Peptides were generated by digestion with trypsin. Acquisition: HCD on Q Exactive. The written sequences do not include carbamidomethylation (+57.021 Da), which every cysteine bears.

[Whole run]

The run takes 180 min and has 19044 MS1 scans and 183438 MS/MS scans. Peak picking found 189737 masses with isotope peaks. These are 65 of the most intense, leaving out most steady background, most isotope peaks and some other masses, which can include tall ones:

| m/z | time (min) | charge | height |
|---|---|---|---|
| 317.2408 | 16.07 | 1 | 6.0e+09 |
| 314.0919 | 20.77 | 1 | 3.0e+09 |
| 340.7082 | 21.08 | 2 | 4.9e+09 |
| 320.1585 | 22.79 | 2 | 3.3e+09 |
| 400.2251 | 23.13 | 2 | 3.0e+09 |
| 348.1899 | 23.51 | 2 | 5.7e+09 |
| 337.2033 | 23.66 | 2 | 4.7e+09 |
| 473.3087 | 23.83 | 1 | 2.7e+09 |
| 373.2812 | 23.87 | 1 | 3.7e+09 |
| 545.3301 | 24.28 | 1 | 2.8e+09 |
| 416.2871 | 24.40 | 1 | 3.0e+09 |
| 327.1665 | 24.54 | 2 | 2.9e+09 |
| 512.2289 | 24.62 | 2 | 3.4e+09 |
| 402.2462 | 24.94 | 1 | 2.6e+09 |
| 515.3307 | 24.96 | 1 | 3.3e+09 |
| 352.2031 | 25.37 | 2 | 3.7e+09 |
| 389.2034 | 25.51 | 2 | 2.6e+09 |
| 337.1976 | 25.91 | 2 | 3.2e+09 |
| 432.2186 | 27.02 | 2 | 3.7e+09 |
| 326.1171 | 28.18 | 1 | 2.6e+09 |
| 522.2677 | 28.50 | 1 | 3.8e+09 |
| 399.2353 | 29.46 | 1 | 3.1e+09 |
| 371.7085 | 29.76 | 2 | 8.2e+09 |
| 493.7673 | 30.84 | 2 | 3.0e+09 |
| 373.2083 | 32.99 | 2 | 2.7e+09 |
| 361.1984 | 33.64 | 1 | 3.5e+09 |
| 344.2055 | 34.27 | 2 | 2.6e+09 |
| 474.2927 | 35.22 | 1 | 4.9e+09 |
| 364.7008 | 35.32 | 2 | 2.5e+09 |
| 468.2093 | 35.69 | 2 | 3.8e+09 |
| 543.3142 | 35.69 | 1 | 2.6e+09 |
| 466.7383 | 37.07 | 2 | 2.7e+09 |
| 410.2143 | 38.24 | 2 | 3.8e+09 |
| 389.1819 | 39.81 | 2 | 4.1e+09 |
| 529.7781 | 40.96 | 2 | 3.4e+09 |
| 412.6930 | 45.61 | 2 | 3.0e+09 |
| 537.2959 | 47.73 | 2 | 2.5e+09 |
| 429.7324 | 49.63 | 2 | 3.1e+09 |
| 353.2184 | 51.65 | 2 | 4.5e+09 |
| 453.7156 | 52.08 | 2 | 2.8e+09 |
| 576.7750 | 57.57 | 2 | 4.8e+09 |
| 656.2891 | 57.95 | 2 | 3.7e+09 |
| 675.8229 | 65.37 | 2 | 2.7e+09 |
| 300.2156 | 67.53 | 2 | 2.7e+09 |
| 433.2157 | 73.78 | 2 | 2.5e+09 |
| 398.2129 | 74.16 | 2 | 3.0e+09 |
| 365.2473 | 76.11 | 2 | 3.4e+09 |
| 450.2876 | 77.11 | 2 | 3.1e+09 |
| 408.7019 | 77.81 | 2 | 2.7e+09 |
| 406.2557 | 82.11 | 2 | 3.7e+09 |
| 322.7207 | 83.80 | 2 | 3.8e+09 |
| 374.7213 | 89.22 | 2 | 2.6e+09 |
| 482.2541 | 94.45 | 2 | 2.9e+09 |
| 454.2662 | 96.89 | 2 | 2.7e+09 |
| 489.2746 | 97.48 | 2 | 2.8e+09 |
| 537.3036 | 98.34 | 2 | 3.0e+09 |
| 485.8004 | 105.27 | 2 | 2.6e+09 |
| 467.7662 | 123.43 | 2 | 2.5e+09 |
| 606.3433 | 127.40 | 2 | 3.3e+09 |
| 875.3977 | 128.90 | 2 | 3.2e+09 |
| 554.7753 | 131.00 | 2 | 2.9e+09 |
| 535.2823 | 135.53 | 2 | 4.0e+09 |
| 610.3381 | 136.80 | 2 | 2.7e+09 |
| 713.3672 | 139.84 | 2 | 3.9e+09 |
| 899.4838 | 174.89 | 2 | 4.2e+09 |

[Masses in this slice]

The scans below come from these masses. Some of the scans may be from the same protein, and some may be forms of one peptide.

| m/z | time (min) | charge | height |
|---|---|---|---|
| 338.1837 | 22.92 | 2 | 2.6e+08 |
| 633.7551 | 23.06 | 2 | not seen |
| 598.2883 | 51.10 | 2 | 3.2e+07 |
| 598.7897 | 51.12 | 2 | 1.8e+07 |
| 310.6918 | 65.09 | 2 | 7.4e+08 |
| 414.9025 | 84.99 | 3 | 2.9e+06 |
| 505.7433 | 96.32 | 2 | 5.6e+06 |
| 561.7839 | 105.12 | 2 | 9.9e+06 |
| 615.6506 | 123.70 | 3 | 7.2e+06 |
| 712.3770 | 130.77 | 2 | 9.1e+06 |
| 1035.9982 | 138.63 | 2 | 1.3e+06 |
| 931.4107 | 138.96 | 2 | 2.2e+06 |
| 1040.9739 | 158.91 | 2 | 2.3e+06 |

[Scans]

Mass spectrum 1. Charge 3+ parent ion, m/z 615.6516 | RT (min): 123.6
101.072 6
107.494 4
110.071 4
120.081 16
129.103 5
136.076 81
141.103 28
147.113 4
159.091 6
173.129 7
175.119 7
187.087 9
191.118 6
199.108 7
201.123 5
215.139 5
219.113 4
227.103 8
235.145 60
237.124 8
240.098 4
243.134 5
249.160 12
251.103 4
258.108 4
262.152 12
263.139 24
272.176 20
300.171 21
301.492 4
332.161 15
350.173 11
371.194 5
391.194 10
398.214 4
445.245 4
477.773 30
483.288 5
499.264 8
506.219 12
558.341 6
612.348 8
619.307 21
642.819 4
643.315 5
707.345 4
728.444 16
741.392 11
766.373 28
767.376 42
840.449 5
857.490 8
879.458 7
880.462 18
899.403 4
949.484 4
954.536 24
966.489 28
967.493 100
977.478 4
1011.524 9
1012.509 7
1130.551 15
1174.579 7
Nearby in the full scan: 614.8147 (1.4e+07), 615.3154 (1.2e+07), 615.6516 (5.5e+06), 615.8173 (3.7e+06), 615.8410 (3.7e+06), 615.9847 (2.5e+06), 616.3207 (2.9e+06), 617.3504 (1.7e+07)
Fragment assignments: 147.11 [y1], 398.21 [y3], 499.26 [y4], 612.35 [y5], 741.39 [y6], 371.19 [y6²⁺], 1011.52 [y9], 1174.58 [y10], 300.17 [b2], 129.10 [y1-H2O], 642.82 [y11-H2O²⁺], 643.32 [y11-NH3²⁺], 707.35 [y12-H2O²⁺], 272.18 [a2], 101.07 [Q immonium], 110.07 [H immonium], 136.08 [Y immonium], 159.09 [W immonium]
Possible identities:
1. LWIEQYGNVEITNHK as its M+1 isotope [high]
Source protein: Oxysterol-binding protein (OSBPL1A, A0A8V0XLW6)

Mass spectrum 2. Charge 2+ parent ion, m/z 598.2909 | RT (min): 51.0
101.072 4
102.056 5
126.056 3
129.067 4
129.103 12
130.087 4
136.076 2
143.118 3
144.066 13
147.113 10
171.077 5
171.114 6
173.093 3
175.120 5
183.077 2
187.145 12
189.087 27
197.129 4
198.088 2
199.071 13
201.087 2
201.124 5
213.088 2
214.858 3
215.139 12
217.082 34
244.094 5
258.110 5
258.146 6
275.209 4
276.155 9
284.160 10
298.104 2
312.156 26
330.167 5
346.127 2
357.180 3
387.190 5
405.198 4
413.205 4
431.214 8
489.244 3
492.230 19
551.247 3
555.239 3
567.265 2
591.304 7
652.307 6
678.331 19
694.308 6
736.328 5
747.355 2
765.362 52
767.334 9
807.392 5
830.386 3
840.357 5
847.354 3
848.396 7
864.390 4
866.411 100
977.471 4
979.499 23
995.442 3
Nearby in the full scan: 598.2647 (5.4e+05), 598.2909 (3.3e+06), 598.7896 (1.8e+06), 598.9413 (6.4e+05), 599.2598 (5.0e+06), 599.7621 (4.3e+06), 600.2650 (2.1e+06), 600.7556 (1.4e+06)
Fragment assignments: 147.11 [y1], 276.16 [y2], 405.20 [y3], 492.23 [y4], 591.30 [y5], 678.33 [y6], 765.36 [y7], 866.41 [y8], 979.50 [y9], 217.08 [b2], 330.17 [b3], 431.21 [b4], 129.10 [y1-H2O], 130.09 [y1-NH3], 258.15 [y2-H2O], 387.19 [y3-H2O], 747.36 [y7-H2O], 848.40 [y8-H2O], 199.07 [b2-H2O], 312.16 [b3-H2O], 413.21 [b4-H2O], 189.09 [a2], 187.15 [internal TI-CO], 197.13 [internal TI-H2O], 215.14 [internal TI], 346.13 [internal SEE], 102.06 [E immonium]
Possible identities:
1. DTITSSVSEEK [high]
Source protein: Oxysterol-binding protein (OSBPL1A, A0A8V0XLW6)

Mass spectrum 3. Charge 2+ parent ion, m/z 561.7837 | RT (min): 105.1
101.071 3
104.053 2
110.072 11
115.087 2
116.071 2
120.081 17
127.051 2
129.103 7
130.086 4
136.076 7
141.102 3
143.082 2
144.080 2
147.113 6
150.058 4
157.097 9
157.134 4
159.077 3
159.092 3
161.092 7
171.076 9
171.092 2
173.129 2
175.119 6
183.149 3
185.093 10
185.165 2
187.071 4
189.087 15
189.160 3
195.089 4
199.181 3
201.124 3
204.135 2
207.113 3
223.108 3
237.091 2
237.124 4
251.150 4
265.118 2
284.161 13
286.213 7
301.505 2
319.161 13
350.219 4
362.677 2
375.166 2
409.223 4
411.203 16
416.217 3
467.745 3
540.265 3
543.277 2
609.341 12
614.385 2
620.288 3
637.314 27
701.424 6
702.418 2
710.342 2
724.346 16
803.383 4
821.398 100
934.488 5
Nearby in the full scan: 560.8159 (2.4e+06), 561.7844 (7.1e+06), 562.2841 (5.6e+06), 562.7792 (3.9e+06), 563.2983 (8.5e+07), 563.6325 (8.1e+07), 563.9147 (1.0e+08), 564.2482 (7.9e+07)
Fragment assignments: 175.12 [y1], 409.22 [y3], 540.27 [y4], 637.31 [y5], 319.16 [y5²⁺], 724.35 [y6], 362.68 [y6²⁺], 821.40 [y7], 411.20 [y7²⁺], 934.49 [y8], 467.75 [y8²⁺], 189.09 [b2], 620.29 [y5-NH3], 803.38 [y7-H2O], 171.08 [b2-H2O], 284.16 [b3-H2O], 161.09 [a2], 157.10 [internal PS-CO], 173.13 [internal SL-CO], 185.09 [internal PS], 201.12 [internal SL], 104.05 [M immonium], 120.08 [F immonium]
Possible identities:
1. TSLPSPMFSR [high]
Source protein: Oxysterol-binding protein (OSBPL1A, A0A8V0XLW6)

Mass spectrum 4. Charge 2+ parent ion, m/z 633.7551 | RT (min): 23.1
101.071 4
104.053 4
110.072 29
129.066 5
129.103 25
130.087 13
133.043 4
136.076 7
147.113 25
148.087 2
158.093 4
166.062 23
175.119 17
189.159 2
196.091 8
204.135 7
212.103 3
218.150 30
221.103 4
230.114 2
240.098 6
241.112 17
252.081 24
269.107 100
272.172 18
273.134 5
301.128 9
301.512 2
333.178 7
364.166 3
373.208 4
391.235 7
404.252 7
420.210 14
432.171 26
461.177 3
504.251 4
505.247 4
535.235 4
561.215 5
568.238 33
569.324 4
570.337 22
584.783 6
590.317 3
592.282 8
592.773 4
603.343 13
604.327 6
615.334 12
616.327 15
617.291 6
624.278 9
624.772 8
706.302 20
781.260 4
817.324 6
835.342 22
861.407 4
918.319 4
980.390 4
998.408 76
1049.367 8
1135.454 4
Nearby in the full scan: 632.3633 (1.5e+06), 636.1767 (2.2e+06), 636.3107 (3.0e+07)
Fragment assignments: 147.11 [y1], 218.15 [y2], 333.18 [y3], 420.21 [y4], 535.24 [y5], 706.30 [y7], 835.34 [y8], 998.41 [y9], 568.24 [y10²⁺], 269.11 [b2], 432.17 [b3], 561.22 [b4], 1049.37 [b9], 129.10 [y1-H2O], 130.09 [y1-NH3], 980.39 [y9-H2O], 241.11 [a2], 273.13 [internal HY-CO], 301.13 [internal HY], 104.05 [M immonium], 110.07 [H immonium], 136.08 [Y immonium]
Possible identities:
1. MHYEGNDSDAK [high]
Source protein: Cytoskeleton associated protein 2 (CKAP2, A0A8V0XFY2)

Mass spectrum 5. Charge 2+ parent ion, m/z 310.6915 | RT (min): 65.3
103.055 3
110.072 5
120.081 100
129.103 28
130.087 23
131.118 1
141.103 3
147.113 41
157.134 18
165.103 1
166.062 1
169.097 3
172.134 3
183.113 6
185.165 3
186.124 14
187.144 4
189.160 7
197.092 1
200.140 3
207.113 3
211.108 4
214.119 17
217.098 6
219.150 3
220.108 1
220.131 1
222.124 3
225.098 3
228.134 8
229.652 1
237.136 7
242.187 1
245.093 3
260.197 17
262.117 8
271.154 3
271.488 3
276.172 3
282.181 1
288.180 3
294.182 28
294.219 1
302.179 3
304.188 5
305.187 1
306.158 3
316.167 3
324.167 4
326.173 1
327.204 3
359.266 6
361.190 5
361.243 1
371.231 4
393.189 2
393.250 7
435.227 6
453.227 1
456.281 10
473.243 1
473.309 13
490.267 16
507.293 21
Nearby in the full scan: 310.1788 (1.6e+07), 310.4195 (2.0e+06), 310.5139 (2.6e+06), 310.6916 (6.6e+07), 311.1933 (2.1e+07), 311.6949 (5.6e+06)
Fragment assignments: -
Possible identities: no reliable match

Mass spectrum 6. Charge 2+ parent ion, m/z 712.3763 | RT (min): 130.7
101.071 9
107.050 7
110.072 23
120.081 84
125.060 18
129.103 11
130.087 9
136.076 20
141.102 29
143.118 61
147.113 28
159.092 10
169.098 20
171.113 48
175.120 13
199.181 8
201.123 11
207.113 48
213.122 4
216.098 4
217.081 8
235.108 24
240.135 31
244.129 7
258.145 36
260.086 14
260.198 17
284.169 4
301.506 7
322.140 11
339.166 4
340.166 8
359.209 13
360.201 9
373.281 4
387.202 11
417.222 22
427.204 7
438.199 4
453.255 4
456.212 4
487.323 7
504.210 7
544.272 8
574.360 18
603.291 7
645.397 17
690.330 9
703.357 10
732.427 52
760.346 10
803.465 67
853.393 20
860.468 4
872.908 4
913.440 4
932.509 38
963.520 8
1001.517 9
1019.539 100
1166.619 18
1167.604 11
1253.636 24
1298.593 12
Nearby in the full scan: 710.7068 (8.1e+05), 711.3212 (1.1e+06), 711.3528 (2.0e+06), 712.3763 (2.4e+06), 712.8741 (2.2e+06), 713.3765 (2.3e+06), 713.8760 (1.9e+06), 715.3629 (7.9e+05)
Fragment assignments: 147.11 [y1], 260.20 [y2], 373.28 [y3], 487.32 [y4], 574.36 [y5], 645.40 [y6], 732.43 [y7], 803.47 [y8], 932.51 [y9], 1019.54 [y10], 1166.62 [y11], 1253.64 [y12], 171.11 [b2], 258.15 [b3], 129.10 [y1-H2O], 130.09 [y1-NH3], 1001.52 [y10-H2O], 240.14 [b3-H2O], 387.20 [b4-H2O], 143.12 [a2], 201.12 [internal LS], 207.11 [internal SF-CO], 217.08 [internal SE], 235.11 [internal SF], 322.14 [internal SFS], 120.08 [F immonium]
Possible identities:
1. GLSFSEASASNLIK [high]
Source protein: Class II aldolase/adducin N-terminal domain-containing protein (RCJMB04_6m11, Q5F3U8)

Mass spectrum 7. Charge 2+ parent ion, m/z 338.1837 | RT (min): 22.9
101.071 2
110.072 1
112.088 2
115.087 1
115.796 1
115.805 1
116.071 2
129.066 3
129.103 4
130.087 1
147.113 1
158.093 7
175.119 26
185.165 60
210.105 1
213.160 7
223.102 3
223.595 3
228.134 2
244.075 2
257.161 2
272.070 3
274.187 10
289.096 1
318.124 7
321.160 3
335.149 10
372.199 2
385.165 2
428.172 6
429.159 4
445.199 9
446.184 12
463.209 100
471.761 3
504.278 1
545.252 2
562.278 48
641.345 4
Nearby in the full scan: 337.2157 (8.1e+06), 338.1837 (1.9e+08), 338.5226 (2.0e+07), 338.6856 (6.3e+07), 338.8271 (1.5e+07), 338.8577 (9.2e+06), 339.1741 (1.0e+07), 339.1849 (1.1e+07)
Fragment assignments: -
Possible identities: no peptide assigned

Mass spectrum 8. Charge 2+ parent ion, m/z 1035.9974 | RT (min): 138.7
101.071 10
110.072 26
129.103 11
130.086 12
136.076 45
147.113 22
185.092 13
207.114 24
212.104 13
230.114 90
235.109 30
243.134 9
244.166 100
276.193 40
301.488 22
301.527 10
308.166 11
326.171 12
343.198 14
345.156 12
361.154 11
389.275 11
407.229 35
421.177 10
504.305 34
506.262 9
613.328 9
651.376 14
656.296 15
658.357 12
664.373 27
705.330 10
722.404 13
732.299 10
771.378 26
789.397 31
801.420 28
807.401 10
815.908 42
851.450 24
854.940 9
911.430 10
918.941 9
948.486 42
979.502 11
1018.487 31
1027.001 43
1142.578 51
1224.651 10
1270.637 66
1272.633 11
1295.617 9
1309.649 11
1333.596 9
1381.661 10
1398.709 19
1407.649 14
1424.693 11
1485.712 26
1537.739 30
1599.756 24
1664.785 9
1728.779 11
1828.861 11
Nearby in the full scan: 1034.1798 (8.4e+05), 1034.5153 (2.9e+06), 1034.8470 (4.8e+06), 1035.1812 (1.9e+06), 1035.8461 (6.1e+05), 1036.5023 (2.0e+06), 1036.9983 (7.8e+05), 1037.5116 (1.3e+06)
Fragment assignments: 147.11 [y1], 244.17 [y2], 407.23 [y3], 664.37 [y6], 801.42 [y7], 948.49 [y8], 1309.65 [y11], 1537.74 [y13], 918.94 [y16²⁺], 235.11 [b2], 421.18 [b4], 1407.65 [b12], 1664.79 [b15], 129.10 [y1-H2O], 130.09 [y1-NH3], 207.11 [a2], 1027.00 [prec-H2O²⁺], 110.07 [H immonium], 136.08 [Y immonium]
Possible identities:
1. YAEGLNNDFVFHGSIYPK [high]
Source protein: Oxysterol-binding protein (OSBPL1A, A0A8V0XLW6)

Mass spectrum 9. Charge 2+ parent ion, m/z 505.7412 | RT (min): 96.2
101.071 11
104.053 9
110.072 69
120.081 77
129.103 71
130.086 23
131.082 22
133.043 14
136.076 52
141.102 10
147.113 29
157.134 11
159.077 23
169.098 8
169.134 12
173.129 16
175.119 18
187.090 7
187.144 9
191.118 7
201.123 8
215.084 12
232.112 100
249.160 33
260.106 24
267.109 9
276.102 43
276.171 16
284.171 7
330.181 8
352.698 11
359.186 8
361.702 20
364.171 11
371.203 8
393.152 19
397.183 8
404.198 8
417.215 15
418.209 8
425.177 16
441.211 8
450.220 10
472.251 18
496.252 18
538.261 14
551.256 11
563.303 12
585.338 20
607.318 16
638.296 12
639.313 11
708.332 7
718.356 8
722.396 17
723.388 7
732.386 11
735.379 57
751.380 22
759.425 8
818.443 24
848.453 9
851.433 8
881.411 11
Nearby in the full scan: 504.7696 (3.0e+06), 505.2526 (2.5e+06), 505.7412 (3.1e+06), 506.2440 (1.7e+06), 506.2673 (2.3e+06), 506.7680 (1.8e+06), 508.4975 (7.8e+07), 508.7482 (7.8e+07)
Fragment assignments: 276.10 [y2], 404.20 [y3], 638.30 [y5], 751.38 [y6], 260.11 [b2], 735.38 [b6], 417.22 [y7-NH3²⁺], 718.36 [b6-NH3], 359.19 [b6-H2O²⁺], 133.04 [a1], 232.11 [a2], 120.08 [F immonium]
Possible identities:
1. CVLSFKPC [high]
Source protein: Oxysterol-binding protein (OSBPL1A, A0A8V0XLW6)

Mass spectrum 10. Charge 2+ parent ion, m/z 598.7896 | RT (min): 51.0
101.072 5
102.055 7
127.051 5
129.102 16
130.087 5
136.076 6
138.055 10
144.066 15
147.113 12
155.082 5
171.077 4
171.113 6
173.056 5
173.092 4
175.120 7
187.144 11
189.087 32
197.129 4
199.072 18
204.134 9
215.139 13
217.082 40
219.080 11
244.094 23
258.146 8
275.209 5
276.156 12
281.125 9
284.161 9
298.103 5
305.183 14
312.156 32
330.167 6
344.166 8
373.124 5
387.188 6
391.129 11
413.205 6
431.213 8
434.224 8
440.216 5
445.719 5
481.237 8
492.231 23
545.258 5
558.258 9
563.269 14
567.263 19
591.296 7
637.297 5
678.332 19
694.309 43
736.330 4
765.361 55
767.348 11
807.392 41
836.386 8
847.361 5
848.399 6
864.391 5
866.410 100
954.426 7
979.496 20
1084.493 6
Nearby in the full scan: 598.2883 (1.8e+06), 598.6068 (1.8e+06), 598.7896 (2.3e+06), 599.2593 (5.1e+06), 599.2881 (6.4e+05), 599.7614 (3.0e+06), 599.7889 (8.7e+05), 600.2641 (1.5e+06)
Fragment assignments: 147.11 [y1], 276.16 [y2], 492.23 [y4], 591.30 [y5], 678.33 [y6], 765.36 [y7], 866.41 [y8], 979.50 [y9], 217.08 [b2], 330.17 [b3], 431.21 [b4], 129.10 [y1-H2O], 130.09 [y1-NH3], 258.15 [y2-H2O], 387.19 [y3-H2O], 848.40 [y8-H2O], 199.07 [b2-H2O], 312.16 [b3-H2O], 413.21 [b4-H2O], 189.09 [a2], 187.14 [internal TI-CO], 197.13 [internal TI-H2O], 215.14 [internal TI], 102.06 [E immonium]
Possible identities:
1. DTITSSVSEEK as its M+1 isotope [high]
Source protein: Oxysterol-binding protein (OSBPL1A, A0A8V0XLW6)

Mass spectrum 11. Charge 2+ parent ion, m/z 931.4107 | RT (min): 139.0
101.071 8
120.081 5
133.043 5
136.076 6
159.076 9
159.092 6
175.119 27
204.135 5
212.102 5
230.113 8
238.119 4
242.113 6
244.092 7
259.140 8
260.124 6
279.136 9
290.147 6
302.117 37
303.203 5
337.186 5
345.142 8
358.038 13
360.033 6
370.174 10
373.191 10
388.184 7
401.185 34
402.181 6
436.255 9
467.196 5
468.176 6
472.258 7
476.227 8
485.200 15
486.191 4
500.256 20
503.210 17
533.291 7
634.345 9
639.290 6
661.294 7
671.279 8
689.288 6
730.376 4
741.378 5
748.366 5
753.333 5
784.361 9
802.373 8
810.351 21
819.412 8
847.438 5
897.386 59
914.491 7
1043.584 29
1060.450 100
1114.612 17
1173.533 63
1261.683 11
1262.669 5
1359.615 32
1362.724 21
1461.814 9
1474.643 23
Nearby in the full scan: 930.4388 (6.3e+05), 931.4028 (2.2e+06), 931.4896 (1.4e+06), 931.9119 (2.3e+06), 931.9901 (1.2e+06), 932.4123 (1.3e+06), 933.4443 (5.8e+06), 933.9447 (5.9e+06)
Fragment assignments: 175.12 [y1], 290.15 [y2], 476.23 [y3], 639.29 [y4], 753.33 [y5], 810.35 [y6], 897.39 [y7], 1060.45 [y8], 1173.53 [y9], 1359.62 [y10], 1474.64 [y11], 159.08 [b2], 260.12 [b3], 388.18 [b4], 503.21 [b5], 689.29 [b6], 802.37 [b7], 242.11 [b3-H2O], 370.17 [b4-H2O], 485.20 [b5-H2O], 671.28 [b6-H2O], 784.36 [b7-H2O], 661.29 [a6], 212.10 [internal TQ-H2O], 230.11 [internal TQ], 244.09 [internal QD], 345.14 [internal TQD], 101.07 [Q immonium], 136.08 [Y immonium], 159.09 [W immonium]
Possible identities:
1. TGTQDWLYSGNYWDR [high]
Source protein: Oxysterol-binding protein (OSBPL1A, A0A8V0XLW6)

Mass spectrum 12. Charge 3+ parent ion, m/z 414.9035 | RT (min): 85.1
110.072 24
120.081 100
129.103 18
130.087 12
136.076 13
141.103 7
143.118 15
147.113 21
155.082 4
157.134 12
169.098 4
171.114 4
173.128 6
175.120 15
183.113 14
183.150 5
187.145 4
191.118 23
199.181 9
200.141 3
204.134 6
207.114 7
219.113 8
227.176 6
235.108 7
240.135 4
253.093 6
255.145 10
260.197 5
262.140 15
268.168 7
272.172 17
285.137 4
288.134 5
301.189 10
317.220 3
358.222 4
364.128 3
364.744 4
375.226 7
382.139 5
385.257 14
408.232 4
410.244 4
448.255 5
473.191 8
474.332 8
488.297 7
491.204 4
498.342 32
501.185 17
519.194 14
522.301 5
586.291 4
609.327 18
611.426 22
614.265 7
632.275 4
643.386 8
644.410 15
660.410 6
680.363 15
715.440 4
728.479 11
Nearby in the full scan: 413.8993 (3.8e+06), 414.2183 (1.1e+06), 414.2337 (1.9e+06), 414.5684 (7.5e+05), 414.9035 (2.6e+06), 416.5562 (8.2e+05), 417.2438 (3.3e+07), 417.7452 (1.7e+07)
Fragment assignments: 175.12 [y1], 272.17 [y2], 385.26 [y3], 498.34 [y4], 611.43 [y5], 382.14 [b3], 519.19 [b4], 632.28 [b5], 255.15 [y2-NH3], 364.13 [b3-H2O], 501.19 [b4-H2O], 614.27 [b5-H2O], 491.20 [a4], 110.07 [H immonium]
Possible identities:
1. EHDHILIIPR [high]
Source protein: Class II aldolase/adducin N-terminal domain-containing protein (RCJMB04_6m11, Q5F3U8)

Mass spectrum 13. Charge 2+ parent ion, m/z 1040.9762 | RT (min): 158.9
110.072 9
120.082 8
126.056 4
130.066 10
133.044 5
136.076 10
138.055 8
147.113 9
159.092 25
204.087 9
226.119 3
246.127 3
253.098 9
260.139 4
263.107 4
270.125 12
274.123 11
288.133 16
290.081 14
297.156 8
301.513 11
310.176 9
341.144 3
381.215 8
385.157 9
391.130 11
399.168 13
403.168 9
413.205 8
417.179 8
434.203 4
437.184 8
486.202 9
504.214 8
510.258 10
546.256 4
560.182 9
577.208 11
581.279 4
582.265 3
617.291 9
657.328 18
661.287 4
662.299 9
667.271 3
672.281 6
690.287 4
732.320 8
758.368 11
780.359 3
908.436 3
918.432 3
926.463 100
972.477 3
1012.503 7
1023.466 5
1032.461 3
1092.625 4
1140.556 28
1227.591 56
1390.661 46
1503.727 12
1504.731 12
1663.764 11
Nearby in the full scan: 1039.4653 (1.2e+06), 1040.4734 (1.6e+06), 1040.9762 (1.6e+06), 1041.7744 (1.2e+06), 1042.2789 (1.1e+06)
Fragment assignments: 147.11 [y1], 310.18 [y2], 381.22 [y3], 510.26 [y4], 657.33 [y5], 758.37 [y6], 926.46 [y8], 1140.56 [y10], 1227.59 [y11], 1390.66 [y12], 1503.73 [y13], 1663.76 [y14], 288.13 [b2], 417.18 [b3], 577.21 [b4], 690.29 [b5], 908.44 [y8-H2O], 1023.47 [y9-H2O], 270.13 [b2-H2O], 399.17 [b3-H2O], 672.28 [b5-H2O], 260.14 [a2], 662.30 [a5], 246.13 [internal CL-CO], 274.12 [internal CL], 290.08 [internal EC], 385.16 [internal ECL-H2O], 391.13 [internal TEC], 403.17 [internal ECL], 437.18 [internal CLY], 504.21 [internal TECL], 546.26 [internal PATFE], 617.29 [internal PATFEA], 120.08 [F immonium], 133.04 [C(cam) immonium], 136.08 [Y immonium], 159.09 [W immonium], 1504.73 [y13 iso1]
Possible identities:
1. WTECLYSVDPATFEAYK as its M+1 isotope [high]
Source protein: Oxysterol-binding protein (OSBPL1A, A0A8V0XLW6)

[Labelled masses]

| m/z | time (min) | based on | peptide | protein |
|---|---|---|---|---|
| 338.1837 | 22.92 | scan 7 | no label | - |
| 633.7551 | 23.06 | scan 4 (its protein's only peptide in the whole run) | MHYEGNDSDAK | CKAP2 (rests on one peptide) |
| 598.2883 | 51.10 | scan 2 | DTITSSVSEEK | OSBPL1A |
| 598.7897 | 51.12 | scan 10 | DTITSSVSEEK as its M+1 isotope | OSBPL1A |
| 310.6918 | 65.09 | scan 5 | no label | - |
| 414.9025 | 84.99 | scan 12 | EHDHILIIPR | Class II aldolase/adducin N-terminal domain-containing protein (Q5F3U8) |
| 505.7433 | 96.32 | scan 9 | CVLSFKPC | OSBPL1A |
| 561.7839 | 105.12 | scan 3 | TSLPSPMFSR | OSBPL1A |
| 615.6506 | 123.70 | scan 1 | LWIEQYGNVEITNHK as its M+1 isotope | OSBPL1A |
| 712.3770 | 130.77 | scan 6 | GLSFSEASASNLIK | Class II aldolase/adducin N-terminal domain-containing protein (Q5F3U8) |
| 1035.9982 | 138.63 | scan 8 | YAEGLNNDFVFHGSIYPK | OSBPL1A |
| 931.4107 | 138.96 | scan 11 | TGTQDWLYSGNYWDR | OSBPL1A |
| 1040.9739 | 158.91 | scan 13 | WTECLYSVDPATFEAYK as its M+1 isotope | OSBPL1A |

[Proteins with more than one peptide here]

- Scans 1, 2, 3, 8, 9, 10, 11 and 13: 7 peptides of Oxysterol-binding protein (OSBPL1A, A0A8V0XLW6). These scans cover residues 512-522, 539-548, 663-680, 724-738, 743-750, 779-795 and 939-953 of its 962 residues.
- Scans 6 and 12: 2 peptides of Class II aldolase/adducin N-terminal domain-containing protein (RCJMB04_6m11, Q5F3U8). These scans cover residues 168-191 of its 677 residues.